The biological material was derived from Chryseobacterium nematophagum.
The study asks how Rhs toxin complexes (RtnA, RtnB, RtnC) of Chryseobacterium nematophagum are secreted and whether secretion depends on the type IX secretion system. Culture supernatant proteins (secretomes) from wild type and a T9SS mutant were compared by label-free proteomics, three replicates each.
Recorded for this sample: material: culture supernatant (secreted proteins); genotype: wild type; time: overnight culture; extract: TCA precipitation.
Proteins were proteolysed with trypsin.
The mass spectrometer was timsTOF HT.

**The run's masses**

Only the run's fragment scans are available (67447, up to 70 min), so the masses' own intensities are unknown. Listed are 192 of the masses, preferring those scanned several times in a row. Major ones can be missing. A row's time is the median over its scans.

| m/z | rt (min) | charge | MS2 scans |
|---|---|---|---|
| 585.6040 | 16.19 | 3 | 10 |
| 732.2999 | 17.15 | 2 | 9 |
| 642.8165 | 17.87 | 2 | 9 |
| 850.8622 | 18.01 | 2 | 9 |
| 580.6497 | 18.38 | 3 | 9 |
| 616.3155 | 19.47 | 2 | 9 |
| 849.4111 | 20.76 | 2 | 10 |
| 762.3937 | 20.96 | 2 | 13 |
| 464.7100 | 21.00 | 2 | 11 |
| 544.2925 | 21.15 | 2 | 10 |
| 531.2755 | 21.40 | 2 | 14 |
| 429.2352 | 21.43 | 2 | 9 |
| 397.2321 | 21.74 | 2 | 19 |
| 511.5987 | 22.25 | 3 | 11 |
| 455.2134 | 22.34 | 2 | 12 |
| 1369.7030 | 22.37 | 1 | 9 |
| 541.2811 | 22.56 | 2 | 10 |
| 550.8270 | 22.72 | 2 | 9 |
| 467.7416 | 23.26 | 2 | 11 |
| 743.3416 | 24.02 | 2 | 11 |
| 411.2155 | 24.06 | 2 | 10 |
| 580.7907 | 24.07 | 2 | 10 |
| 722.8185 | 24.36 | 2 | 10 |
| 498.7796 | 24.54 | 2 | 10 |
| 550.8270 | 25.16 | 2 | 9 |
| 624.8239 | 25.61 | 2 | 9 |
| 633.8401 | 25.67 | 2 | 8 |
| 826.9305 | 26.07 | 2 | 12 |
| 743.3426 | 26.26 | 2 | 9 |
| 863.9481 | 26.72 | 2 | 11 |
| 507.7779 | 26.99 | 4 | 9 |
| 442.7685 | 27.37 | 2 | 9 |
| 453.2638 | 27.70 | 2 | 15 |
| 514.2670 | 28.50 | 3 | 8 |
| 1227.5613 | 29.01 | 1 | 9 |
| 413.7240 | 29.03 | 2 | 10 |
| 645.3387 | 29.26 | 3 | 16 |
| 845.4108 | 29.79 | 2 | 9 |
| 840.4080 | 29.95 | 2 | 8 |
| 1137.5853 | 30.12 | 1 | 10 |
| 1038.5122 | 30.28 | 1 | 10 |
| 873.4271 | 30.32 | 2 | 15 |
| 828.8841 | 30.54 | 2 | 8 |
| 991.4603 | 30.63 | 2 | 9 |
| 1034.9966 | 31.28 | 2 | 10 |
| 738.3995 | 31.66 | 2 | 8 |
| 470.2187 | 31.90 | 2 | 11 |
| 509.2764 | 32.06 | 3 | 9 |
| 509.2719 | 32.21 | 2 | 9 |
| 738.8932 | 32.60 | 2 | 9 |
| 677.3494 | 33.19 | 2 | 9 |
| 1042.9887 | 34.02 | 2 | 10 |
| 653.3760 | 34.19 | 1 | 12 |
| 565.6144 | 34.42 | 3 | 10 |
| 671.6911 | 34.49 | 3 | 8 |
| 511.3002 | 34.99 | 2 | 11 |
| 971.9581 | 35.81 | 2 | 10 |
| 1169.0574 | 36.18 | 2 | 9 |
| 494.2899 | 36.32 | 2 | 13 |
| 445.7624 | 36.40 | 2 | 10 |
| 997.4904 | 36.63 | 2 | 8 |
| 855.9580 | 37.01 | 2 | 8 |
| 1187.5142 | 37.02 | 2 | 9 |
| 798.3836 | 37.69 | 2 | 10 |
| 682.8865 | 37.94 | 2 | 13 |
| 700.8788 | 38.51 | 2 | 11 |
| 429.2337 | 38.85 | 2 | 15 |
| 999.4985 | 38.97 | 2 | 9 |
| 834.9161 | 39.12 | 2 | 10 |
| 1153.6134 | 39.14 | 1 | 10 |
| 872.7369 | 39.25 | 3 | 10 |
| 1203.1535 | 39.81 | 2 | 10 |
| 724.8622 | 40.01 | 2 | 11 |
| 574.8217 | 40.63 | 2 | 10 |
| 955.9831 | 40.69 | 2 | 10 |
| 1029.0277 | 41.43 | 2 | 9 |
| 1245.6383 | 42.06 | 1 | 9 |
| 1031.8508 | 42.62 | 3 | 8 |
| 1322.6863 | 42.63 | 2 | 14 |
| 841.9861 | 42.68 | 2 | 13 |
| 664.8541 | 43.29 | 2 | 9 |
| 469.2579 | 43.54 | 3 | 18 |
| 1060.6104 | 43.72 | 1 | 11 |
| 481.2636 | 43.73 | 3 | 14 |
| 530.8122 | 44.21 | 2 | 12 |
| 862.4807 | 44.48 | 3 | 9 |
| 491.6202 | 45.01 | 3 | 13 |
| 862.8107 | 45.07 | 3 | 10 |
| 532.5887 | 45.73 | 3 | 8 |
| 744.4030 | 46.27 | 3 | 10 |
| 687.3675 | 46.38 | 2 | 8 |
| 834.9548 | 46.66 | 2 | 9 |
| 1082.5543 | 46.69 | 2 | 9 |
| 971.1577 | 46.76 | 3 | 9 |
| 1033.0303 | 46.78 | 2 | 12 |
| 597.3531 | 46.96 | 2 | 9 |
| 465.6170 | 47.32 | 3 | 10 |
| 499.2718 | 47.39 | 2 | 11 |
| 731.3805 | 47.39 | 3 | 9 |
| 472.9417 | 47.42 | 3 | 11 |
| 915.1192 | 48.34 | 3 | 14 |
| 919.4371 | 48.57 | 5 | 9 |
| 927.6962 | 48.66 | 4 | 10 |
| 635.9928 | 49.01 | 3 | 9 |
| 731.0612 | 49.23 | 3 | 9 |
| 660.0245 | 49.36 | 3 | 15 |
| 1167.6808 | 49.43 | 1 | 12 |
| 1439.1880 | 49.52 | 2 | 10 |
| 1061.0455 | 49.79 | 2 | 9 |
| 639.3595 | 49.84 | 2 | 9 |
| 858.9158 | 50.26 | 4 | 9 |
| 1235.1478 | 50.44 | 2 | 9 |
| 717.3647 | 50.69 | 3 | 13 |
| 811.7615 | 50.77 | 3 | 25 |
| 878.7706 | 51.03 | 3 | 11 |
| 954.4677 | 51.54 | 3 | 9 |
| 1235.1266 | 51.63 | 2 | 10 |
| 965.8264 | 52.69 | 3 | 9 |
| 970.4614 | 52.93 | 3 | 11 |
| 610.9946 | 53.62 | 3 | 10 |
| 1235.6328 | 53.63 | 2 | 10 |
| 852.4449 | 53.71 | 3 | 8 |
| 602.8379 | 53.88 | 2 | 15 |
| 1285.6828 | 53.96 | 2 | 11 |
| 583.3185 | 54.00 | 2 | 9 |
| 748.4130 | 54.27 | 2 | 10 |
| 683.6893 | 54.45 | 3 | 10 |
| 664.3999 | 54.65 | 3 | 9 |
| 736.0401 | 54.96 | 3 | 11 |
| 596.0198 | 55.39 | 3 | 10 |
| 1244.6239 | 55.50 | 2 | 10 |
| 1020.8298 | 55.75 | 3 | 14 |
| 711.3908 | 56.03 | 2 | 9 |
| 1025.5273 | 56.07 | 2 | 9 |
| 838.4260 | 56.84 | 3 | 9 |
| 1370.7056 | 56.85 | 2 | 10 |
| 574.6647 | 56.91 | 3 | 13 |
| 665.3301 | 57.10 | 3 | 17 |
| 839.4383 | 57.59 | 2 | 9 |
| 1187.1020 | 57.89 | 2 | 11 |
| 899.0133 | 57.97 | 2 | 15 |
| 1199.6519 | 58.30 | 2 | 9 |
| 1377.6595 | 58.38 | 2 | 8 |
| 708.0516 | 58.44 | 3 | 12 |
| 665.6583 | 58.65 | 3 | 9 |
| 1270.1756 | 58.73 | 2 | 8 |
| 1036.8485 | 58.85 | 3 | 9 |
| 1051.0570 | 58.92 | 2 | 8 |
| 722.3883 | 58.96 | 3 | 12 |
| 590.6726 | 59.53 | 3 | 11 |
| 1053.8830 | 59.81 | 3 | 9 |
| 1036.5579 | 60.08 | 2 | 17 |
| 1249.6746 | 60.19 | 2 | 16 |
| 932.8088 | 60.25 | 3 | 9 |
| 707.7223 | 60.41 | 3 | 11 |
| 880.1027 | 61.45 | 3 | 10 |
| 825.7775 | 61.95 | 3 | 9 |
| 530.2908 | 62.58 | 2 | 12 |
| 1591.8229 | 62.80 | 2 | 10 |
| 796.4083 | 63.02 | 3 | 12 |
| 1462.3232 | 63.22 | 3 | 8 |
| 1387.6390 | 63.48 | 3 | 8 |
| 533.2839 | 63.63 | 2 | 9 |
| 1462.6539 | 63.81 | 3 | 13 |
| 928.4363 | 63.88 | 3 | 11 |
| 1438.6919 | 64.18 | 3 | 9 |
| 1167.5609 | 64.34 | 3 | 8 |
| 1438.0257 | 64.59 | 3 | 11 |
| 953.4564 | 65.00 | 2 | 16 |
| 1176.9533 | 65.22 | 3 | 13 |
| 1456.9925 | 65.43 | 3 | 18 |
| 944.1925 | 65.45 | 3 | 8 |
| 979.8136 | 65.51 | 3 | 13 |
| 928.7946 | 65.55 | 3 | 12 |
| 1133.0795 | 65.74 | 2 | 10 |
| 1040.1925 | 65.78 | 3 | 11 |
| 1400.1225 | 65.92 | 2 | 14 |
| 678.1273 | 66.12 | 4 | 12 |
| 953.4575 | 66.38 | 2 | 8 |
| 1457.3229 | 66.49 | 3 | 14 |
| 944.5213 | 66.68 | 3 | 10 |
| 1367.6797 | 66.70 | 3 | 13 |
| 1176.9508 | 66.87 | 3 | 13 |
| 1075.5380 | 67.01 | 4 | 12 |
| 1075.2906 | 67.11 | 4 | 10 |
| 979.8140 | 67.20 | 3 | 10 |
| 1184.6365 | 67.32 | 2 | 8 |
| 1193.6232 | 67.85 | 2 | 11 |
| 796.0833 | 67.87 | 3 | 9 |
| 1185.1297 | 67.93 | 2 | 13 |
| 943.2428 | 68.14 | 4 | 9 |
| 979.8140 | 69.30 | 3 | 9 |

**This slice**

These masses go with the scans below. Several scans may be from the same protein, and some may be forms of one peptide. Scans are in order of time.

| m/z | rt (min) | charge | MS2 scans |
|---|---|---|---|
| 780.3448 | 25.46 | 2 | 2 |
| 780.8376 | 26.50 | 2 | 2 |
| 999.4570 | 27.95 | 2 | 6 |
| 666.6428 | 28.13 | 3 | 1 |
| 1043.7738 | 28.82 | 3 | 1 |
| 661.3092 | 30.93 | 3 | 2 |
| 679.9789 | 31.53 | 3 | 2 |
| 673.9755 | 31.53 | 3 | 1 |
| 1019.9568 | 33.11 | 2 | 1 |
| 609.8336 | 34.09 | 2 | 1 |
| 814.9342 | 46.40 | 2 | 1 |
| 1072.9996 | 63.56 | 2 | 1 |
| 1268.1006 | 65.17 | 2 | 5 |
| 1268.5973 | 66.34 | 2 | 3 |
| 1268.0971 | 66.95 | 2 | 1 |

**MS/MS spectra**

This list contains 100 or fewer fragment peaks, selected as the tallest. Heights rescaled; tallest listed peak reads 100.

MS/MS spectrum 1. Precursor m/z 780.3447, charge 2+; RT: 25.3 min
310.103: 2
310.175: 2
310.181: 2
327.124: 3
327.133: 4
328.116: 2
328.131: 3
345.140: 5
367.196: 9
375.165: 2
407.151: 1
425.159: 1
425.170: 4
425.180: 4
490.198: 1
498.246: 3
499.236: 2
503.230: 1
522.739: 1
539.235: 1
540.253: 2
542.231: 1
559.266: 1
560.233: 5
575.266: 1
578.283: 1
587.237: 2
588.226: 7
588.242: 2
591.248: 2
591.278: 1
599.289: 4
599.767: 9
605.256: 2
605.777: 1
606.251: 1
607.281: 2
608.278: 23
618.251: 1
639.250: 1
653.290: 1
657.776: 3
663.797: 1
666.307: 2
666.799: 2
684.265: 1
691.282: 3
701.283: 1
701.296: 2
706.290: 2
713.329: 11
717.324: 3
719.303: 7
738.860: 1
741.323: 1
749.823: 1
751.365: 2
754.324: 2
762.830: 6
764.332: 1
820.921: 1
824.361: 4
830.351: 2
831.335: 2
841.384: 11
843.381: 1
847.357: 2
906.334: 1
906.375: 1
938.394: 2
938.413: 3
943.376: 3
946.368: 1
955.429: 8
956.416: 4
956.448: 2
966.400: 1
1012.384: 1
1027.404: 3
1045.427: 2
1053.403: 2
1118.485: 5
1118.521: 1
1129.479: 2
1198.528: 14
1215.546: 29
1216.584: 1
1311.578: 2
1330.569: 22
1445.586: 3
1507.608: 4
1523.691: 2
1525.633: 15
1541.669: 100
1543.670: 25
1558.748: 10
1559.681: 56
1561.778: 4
Fragment assignments:
310.18: y2+ +YK
367.20: y3+ +G
599.29: y5+ +TM
713.33: y6+ +N
841.38: y7+ +Q
955.43: y8+ +N
1118.49: y9+ +Y
1215.55: y10+ +P
608.28: y10++
1330.57: y11+ +D
345.14: b3+ +QTD
605.26: b5+ +PY
719.30: b6+ +N
847.36: b7+ +Q
824.36: y7-NH3+
938.41: y8-NH3+
1198.53: y10-NH3+
599.77: y10-NH3++
327.13: b3-H2O+
328.12: b3-NH3+
425.17: b4-NH3+
587.24: b5-H2O+
588.23: b5-NH3+
701.28: b6-H2O+
1045.43: b9-NH3+
1559.68: parent+
375.17: int PYN
Best candidate: QTDPYNQNTMGYK
Reliability: 99%
Source protein: T9SS C-terminal target domain-containing protein (D1632_01235, A0A3M7LGC4)

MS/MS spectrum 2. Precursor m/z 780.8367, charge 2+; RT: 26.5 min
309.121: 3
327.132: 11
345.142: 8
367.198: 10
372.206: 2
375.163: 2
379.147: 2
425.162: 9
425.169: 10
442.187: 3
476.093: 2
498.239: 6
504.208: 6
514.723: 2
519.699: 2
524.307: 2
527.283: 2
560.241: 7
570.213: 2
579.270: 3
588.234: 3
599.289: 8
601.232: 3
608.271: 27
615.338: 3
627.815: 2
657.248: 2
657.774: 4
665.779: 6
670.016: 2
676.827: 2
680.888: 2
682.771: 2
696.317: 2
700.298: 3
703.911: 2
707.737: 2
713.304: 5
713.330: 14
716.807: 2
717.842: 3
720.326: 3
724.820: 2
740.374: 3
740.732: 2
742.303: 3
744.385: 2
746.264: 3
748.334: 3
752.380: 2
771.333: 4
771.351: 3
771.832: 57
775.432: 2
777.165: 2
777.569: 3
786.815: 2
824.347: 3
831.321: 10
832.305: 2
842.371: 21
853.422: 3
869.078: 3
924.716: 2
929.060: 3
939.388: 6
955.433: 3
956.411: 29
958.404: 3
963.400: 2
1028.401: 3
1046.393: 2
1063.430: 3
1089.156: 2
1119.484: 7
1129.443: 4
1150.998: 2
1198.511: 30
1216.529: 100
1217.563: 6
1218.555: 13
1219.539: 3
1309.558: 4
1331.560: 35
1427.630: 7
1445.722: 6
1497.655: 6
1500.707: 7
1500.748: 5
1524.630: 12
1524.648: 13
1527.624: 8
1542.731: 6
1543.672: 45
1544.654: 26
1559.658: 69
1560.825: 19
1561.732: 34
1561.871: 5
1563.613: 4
Compared with scan 1, this peptide measures about 0.98 Da heavier. Recurring here: that scan's b3+, y3+, y5+ and y6+. Moved by the same mass: scan 1's y7+ to 842.37, y8+ to 956.41, y9+ to 1119.48, y10+ to 1216.53, y11+ to 1331.56.
Fragment assignments:
367.20: y3+ +GYK
498.24: y4+ +M
599.29: y5+ +T
713.33: y6+ +N
842.37: y7+ +Q(+0.98)
956.41: y8+ +N
1119.48: y9+ +Y
560.24: y9++
1216.53: y10+ +P
1331.56: y11+ +D
716.81: y12++ +T
345.14: b3+ +QTD
442.19: b4+ +P
1063.43: b9+
939.39: y8-NH3+
1198.51: y10-H2O+
657.77: y11-NH3++
327.13: b3-H2O+
425.17: b4-NH3+
588.23: b5-NH3+
831.32: b7-NH3+
1046.39: b9-NH3+
771.83: parent-H2O++
504.21: int PYNQ(+0.98)
Best candidate: QTDPYNQ(+0.98)NTMGYK
Reliability: 99%
Source protein: T9SS C-terminal target domain-containing protein (D1632_01235, A0A3M7LGC4)

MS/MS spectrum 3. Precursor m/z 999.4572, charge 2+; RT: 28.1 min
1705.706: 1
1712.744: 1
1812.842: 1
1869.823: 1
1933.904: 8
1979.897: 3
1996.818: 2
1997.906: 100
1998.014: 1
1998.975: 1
Fragment assignments:
1812.84: y15+
1997.91: parent+
Best candidate: NAVGYGESHDEERLM(+15.99)FK
Reliability: 60%
Alternatives: other 40%
Source protein: T9SS C-terminal target domain-containing protein (D1632_01235, A0A3M7LGC4), if the peptide is right

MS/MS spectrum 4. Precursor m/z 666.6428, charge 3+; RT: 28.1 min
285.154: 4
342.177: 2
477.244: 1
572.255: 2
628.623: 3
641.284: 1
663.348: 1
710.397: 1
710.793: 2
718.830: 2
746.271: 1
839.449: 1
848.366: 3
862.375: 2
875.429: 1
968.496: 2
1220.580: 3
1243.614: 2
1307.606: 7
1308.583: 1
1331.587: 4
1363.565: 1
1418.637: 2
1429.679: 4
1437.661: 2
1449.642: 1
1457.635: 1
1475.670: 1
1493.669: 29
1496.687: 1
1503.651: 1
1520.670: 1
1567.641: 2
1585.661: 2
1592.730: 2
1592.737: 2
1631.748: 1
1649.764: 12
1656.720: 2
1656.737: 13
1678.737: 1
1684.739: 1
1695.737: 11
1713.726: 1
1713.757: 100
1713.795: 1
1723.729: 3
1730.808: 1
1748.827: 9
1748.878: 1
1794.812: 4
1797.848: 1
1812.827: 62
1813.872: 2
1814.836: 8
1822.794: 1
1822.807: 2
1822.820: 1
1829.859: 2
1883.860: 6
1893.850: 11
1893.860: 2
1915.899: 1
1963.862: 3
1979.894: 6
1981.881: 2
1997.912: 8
Fragment assignments:
710.40: y5+
839.45: y6+ +E
968.50: y7+ +E
1220.58: y9+ +HD
1307.61: y10+ +S
718.83: y11++ +E
1493.67: y12+ +G
1656.74: y13+ +Y
1713.76: y14+ +G
1812.83: y15+ +V
1883.86: y16+ +A
628.62: y16+++
285.15: b3+ +NAV
342.18: b4+ +G
1243.61: y10-CH4SO+
1418.64: y11-H2O+
1429.68: y12-CH4SO+
1475.67: y12-H2O+
1592.74: y13-CH4SO+
1649.76: y14-CH4SO+
1695.74: y14-H2O+
848.37: y14-H2O++
1748.83: y15-CH4SO+
1794.81: y15-H2O+
1997.91: parent+
Best candidate: NAVGYGESHDEERLM(+15.99)FK
Reliability: 99%
Source protein: T9SS C-terminal target domain-containing protein (D1632_01235, A0A3M7LGC4)

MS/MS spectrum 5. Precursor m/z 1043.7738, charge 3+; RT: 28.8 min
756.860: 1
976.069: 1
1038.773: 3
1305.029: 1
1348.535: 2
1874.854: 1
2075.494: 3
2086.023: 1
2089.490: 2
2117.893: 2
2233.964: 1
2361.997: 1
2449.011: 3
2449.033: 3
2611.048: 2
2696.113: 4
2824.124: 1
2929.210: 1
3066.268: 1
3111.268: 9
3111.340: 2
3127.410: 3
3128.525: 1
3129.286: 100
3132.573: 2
Fragment assignments:
756.86: y12++
1874.85: y15+ +TC(+57.02)T
2362.00: y19+
2449.03: y20+ +S
1305.03: y21++ +C(+57.02)
2696.11: y22+ +S
1348.54: y22++
2824.12: y23+ +Q
3129.29: parent+
Best candidate: GFTQSC(+57.02)SENDETC(+57.02)TNSYQQDRVDIM(+15.99)K
Reliability: 90%
Source protein: T9SS C-terminal target domain-containing protein (D1632_01235, A0A3M7LGC4)

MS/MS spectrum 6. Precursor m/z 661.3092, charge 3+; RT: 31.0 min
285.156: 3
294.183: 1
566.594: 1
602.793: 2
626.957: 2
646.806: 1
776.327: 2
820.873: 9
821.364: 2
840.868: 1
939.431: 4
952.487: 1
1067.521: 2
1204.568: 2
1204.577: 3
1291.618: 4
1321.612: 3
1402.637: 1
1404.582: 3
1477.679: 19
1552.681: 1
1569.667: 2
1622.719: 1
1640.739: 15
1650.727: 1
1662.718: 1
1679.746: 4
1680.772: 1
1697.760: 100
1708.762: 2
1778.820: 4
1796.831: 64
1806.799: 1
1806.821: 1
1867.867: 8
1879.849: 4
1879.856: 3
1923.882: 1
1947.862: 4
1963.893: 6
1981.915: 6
Against scan 4, the neutral mass is about 16.00 Da lighter. The peaks in common include that scan's b3+. Shifted by that mass: that scan's y7+ to 952.49, y9+ to 1204.58, y10+ to 1291.62, y12+ to 1477.68, y13+ to 1640.74.
Fragment assignments:
294.18: y2+ +FK
952.49: y7+
1067.52: y8+ +D
1204.58: y9+ +H
602.79: y9++
1291.62: y10+ +S
1477.68: y12+ +GE
1640.74: y13+ +Y
820.87: y13++
1697.76: y14+ +G
566.59: y14+++
1796.83: y15+ +V
1867.87: y16+ +A
285.16: b3+ +NAV
1402.64: y11-H2O+
1622.72: y13-H2O+
1679.75: y14-H2O+
840.87: y14-NH3++
1778.82: y15-H2O+
1981.92: parent+
Best candidate: NAVGYGESHDEERLMFK
Reliability: 99%
Source protein: T9SS C-terminal target domain-containing protein (D1632_01235, A0A3M7LGC4)

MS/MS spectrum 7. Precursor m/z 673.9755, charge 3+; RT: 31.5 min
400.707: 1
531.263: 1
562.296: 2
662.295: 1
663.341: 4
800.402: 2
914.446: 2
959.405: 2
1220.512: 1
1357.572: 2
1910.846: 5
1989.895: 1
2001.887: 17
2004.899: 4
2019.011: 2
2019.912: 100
Fragment assignments:
562.30: y5+
663.34: y6+ +T
800.40: y7+ +H
400.71: y7++
914.45: y8+ +N
531.26: y9++ +F
959.41: b8+
1220.51: b10+ +FN
1357.57: b11+ +H
2019.91: parent+
Best candidate: HS(-18.01)YNVFNDFNHTSQATR
Reliability: 20%
Alternatives: HSYNVFND(-18.01)FNHTSQATR 20%; other 60%
Positional isomers that this scan does not fully resolve.
Source protein: T9SS C-terminal target domain-containing protein (D1632_01235, A0A3M7LGC4), if the peptide is right

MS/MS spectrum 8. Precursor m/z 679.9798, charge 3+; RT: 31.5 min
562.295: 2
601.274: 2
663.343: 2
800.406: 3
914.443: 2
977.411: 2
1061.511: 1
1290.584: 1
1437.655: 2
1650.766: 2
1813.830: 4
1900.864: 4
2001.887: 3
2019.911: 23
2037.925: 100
Fragment assignments:
562.30: y5+
663.34: y6+ +T
800.41: y7+ +H
914.44: y8+ +N
1061.51: y9+ +F
1290.58: y11+ +ND
1437.66: y12+ +F
1650.77: y14+ +NV
1813.83: y15+ +Y
1900.86: y16+ +S
601.27: b5+
977.41: b8+ +FND
2037.93: parent+
Best candidate: HSYNVFNDFNHTSQATR
Reliability: 99%
Source protein: T9SS C-terminal target domain-containing protein (D1632_01235, A0A3M7LGC4)

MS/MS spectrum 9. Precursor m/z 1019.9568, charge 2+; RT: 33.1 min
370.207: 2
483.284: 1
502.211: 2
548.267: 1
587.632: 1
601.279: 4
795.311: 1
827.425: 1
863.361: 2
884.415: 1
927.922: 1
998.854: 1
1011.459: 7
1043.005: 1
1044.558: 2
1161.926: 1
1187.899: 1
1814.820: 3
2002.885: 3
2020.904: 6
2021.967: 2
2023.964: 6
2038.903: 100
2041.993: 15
Fragment assignments:
1814.82: y15+
502.21: b4+
601.28: b5+ +V
863.36: b7+ +FN(+0.98)
1011.46: parent-NH3++
2038.90: parent+
Best candidate: HSYNVFN(+0.98)DFNHTSQATR
Reliability: 55%
Alternatives: HSYNVFNDFNHTSQ(+0.98)ATR 10%; other 35%
Positional isomers that this scan does not fully resolve.
Source protein: T9SS C-terminal target domain-containing protein (D1632_01235, A0A3M7LGC4), if the peptide is right

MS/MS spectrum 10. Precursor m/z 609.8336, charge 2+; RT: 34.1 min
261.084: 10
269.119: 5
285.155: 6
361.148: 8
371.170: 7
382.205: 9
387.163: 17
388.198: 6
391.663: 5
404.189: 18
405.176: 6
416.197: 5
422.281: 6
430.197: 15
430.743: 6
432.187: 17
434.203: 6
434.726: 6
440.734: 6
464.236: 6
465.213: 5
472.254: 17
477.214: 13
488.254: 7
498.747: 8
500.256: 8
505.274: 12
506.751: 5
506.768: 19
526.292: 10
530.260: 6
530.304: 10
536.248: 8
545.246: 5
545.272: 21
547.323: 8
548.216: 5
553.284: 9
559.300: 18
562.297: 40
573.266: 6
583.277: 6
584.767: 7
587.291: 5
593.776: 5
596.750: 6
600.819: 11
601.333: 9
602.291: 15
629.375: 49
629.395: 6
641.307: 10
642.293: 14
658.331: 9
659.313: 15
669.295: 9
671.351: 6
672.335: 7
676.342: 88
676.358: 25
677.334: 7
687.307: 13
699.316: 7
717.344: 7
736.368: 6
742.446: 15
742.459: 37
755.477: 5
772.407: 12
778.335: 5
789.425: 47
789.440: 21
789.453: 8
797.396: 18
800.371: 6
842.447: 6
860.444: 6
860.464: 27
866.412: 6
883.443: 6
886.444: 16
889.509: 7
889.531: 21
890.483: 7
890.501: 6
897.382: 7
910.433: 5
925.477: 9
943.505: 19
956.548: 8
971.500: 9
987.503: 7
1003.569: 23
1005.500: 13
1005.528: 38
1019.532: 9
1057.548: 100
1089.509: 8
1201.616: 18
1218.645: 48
Fragment assignments:
530.30: y4+
629.38: y5+ +V
742.46: y6+ +I
889.53: y7+ +F
1003.57: y8+ +N
477.21: b4+
573.27: b5-NH3+
671.35: b6-H2O+
672.34: b6-NH3+
600.82: parent-H2O++
Best candidate: NTNFIVQVQR
Reliability: 90%
Source protein: T9SS C-terminal target domain-containing protein (D1632_01235, A0A3M7LGC4)

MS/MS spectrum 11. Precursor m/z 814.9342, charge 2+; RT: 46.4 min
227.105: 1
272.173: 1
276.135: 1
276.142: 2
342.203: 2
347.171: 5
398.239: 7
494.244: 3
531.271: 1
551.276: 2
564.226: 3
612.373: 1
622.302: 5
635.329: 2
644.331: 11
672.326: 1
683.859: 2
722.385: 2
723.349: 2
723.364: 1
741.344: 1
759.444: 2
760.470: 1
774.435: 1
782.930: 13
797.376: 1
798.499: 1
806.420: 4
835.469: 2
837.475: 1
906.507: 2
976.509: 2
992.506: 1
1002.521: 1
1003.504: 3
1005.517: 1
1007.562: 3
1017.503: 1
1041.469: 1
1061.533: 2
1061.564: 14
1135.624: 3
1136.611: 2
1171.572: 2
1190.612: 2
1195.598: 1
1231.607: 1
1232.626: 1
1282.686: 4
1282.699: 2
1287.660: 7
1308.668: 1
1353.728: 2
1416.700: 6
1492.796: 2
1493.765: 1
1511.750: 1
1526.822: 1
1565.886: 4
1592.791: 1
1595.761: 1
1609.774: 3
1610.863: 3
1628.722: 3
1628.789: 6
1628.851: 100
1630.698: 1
Fragment assignments:
398.24: y4+
612.37: y6+ +TI
759.44: y7+ +F
906.51: y8+ +F
1007.56: y9+ +T
1135.62: y11+ +GA
1282.69: y12+ +F
1353.73: y13+ +A
276.14: b2+ +M(+15.99)K
347.17: b3+ +A
494.24: b4+ +F
622.30: b6+ +GA
723.35: b7+ +T
1017.50: b9+ +FF
1231.61: b11+ +TI
1061.56: y10-NH3+
782.93: parent-CH4SO++
806.42: parent-NH3++
1628.85: parent+
Best candidate: M(+15.99)KAFGATFFTIPGPK
Reliability: 99%
Source protein: T9SS C-terminal target domain-containing protein (D1632_01235, A0A3M7LGC4)

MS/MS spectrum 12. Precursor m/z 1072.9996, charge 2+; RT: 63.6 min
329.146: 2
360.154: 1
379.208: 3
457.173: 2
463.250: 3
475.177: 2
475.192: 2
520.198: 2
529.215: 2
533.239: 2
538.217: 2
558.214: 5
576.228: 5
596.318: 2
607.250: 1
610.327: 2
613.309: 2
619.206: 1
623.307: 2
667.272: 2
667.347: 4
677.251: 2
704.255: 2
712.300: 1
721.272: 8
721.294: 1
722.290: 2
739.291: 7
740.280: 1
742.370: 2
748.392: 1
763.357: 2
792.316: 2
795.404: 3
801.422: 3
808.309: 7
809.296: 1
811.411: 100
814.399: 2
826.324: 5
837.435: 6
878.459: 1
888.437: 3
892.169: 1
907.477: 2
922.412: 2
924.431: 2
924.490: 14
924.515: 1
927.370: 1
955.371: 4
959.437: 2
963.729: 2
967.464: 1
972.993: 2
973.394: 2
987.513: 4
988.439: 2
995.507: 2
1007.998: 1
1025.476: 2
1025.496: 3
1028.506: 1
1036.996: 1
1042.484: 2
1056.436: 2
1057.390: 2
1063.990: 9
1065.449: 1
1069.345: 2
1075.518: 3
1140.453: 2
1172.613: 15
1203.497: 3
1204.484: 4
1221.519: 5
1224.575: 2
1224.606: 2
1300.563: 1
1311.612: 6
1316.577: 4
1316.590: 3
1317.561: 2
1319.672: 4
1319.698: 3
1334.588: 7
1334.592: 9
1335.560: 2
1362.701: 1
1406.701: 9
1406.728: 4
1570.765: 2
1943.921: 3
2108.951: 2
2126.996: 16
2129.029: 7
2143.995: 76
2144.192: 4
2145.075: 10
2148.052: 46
Fragment assignments:
379.21: y3+ +FGR
613.31: y5+ +SF
811.41: y7+ +PT
924.49: y8+ +I
1172.61: y10+ +TF
1319.67: y11+ +F
1406.70: y12+ +S
1943.92: y17+
360.15: b4+
475.18: b5+ +D
576.23: b6+ +T
739.29: b7+ +Y
826.32: b8+ +S
973.39: b9+ +F
1221.52: b11+ +TF
1334.59: b12+ +I
907.48: y8-NH3+
457.17: b5-H2O+
558.21: b6-H2O+
721.27: b7-H2O+
808.31: b8-H2O+
809.30: b8-NH3+
955.37: b9-H2O+
1056.44: b10-H2O+
1203.50: b11-H2O+
1204.48: b11-NH3+
1316.58: b12-H2O+
1317.56: b12-NH3+
1063.99: parent-H2O++
Best candidate: NSGTDTYSFTFIPTSFFGR
Reliability: 99%
Source protein: T9SS C-terminal target domain-containing protein (D1632_01235, A0A3M7LGC4)

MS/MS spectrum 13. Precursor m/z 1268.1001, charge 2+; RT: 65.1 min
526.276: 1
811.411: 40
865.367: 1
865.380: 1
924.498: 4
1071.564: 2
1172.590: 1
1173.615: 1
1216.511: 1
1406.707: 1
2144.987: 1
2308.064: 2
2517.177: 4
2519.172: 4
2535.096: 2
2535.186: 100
Compared with scan 12, this peptide measures about 390.20 Da heavier. Recurring here: that scan's y7+, y8+ and y12+. Shifted by that mass: that scan's b5+ to 865.37 (b8+ here), b8+ to 1216.51 (b11+ here).
Fragment assignments:
526.28: y4+
811.41: y7+ +PTS
924.50: y8+ +I
1071.56: y9+ +F
1406.71: y12+ +SFT
2144.99: y19+
2308.06: y20+ +Y
865.37: b8+
1216.51: b11+ +TYS
2535.19: parent+
Best candidate: LNYNSGTDTYSFTFIPTSFFGR
Reliability: 90%
Source protein: T9SS C-terminal target domain-containing protein (D1632_01235, A0A3M7LGC4)

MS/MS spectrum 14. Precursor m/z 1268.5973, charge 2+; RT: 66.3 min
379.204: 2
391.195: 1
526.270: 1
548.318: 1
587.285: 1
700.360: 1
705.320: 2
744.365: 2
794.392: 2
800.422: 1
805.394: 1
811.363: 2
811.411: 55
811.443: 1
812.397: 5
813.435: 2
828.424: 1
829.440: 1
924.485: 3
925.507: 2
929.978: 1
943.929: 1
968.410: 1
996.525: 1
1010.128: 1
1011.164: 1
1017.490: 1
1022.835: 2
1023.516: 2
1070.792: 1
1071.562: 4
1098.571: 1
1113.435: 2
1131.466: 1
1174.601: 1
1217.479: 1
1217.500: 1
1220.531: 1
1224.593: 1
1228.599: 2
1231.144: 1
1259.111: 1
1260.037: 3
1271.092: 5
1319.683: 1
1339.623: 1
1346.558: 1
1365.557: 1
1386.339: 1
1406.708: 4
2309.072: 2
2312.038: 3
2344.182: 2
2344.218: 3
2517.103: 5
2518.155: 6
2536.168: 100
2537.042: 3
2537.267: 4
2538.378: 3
Compared with scan 13, the neutral mass is about 0.99 Da heavier. The peaks in common include that scan's y4+, y7+, y8+, y9+ and y12+. Moved by the same mass: scan 13's b11+ to 1217.50, y20+ to 2309.07.
Fragment assignments:
379.20: y3+ +FGR
526.27: y4+ +F
811.41: y7+ +PTS
924.49: y8+ +I
1071.56: y9+ +F
1319.68: y11+ +FT
1406.71: y12+ +S
2309.07: y20+
391.20: b3+ +LNY
1217.50: b11+
794.39: y7-NH3+
1113.44: b10-NH3+
1346.56: b12-H2O+
2536.17: parent+
Best candidate: LNYN(+0.98)SGTDTYSFTFIPTSFFGR
Reliability: 70%
Alternatives: LN(+0.98)YNSGTDTYSFTFIPTSFFGR 5%; other 25%
Positional isomers that this scan does not fully resolve.
Source protein: T9SS C-terminal target domain-containing protein (D1632_01235, A0A3M7LGC4), if the peptide is right

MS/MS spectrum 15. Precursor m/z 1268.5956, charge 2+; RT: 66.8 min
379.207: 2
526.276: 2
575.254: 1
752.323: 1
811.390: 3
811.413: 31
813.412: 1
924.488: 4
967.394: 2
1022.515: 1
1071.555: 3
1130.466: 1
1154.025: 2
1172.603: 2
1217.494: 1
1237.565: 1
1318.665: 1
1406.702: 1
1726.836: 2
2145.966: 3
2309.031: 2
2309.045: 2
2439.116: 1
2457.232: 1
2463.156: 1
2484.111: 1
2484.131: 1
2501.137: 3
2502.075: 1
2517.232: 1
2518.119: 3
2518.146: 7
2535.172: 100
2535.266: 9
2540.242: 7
Relative to scan 13, the neutral mass is about 0.99 Da heavier. Recurring here: scan 13's y4+, y7+, y8+, y9+ and y12+. Shifted by that mass: scan 13's b11+ to 1217.49, y19+ to 2145.97, y20+ to 2309.05.
Fragment assignments:
379.21: y3+ +FGR
526.28: y4+ +F
811.41: y7+ +PTS
924.49: y8+ +I
1071.56: y9+ +F
1172.60: y10+ +T
1406.70: y12+ +SF
2145.97: y19+
2309.05: y20+ +Y
967.39: b9+
1130.47: b10+ +Y
1217.49: b11+ +S
Best candidate: LNYN(+0.98)SGTDTYSFTFIPTSFFGR
Reliability: 90%
Source protein: T9SS C-terminal target domain-containing protein (D1632_01235, A0A3M7LGC4)

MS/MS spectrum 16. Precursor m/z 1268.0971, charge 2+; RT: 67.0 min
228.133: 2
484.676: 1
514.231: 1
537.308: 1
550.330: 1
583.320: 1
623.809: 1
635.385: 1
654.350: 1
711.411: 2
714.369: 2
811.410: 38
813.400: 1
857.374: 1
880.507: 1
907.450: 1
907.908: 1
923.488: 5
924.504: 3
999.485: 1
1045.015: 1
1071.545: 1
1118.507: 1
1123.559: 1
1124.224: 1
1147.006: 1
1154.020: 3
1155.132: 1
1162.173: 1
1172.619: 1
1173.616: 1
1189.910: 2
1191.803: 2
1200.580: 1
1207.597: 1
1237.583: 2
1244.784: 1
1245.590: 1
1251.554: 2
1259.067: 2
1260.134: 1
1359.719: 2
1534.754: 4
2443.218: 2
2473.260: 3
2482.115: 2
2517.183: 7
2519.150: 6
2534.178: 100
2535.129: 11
The same precursor as scan 13, but 2 min later. Shared peaks include that scan's y7+, y8+ and y9+.
Fragment assignments:
714.37: y6+
811.41: y7+ +P
924.50: y8+ +I
1071.55: y9+ +F
1172.62: y10+ +T
228.13: b2+ +LN
907.45: y8-NH3+
1259.07: parent-H2O++
1173.62: y10+ M+1
Best candidate: LNYNSGTDTYSFTFIPTSFFGR
Reliability: 90%
Source protein: T9SS C-terminal target domain-containing protein (D1632_01235, A0A3M7LGC4)

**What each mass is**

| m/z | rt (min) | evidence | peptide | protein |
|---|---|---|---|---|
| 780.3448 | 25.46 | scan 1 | QTDPYNQNTMGYK | T9SS C-terminal target domain-containing protein (A0A3M7LGC4) |
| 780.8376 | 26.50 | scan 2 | QTDPYNQ(+0.98)NTMGYK | T9SS C-terminal target domain-containing protein (A0A3M7LGC4) |
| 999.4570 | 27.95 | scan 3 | NAVGYGESHDEERLM(+15.99)FK (uncertain) | T9SS C-terminal target domain-containing protein (A0A3M7LGC4), if the peptide is right |
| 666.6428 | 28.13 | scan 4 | NAVGYGESHDEERLM(+15.99)FK | T9SS C-terminal target domain-containing protein (A0A3M7LGC4) |
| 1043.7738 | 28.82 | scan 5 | GFTQSC(+57.02)SENDETC(+57.02)TNSYQQDRVDIM(+15.99)K | T9SS C-terminal target domain-containing protein (A0A3M7LGC4) |
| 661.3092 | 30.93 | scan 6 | NAVGYGESHDEERLMFK | T9SS C-terminal target domain-containing protein (A0A3M7LGC4) |
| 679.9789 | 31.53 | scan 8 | HSYNVFNDFNHTSQATR | T9SS C-terminal target domain-containing protein (A0A3M7LGC4) |
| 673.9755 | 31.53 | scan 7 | HS(-18.01)YNVFNDFNHTSQATR (only a guess) | T9SS C-terminal target domain-containing protein (A0A3M7LGC4), if the peptide is right |
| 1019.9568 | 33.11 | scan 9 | HSYNVFN(+0.98)DFNHTSQATR (uncertain) | T9SS C-terminal target domain-containing protein (A0A3M7LGC4), if the peptide is right |
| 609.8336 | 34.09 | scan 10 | NTNFIVQVQR | T9SS C-terminal target domain-containing protein (A0A3M7LGC4) |
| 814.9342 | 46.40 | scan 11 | M(+15.99)KAFGATFFTIPGPK | T9SS C-terminal target domain-containing protein (A0A3M7LGC4) |
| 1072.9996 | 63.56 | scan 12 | NSGTDTYSFTFIPTSFFGR | T9SS C-terminal target domain-containing protein (A0A3M7LGC4) |
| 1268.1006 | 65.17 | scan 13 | LNYNSGTDTYSFTFIPTSFFGR | T9SS C-terminal target domain-containing protein (A0A3M7LGC4) |
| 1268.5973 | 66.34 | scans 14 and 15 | LNYN(+0.98)SGTDTYSFTFIPTSFFGR | T9SS C-terminal target domain-containing protein (A0A3M7LGC4) |
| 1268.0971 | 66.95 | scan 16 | LNYNSGTDTYSFTFIPTSFFGR | T9SS C-terminal target domain-containing protein (A0A3M7LGC4) |

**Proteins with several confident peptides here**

- Scans 1, 2, 4, 5, 6, 8, 10, 11, 12, 13, 15 and 16: 8 peptides of T9SS C-terminal target domain-containing protein (D1632_01235, A0A3M7LGC4). These scans cover residues 88-109, 215-224, 500-516, 542-567, 613-625, 644-660 and 683-697 of its 946 residues. Scans 3, 7, 9 and 14 may belong here too.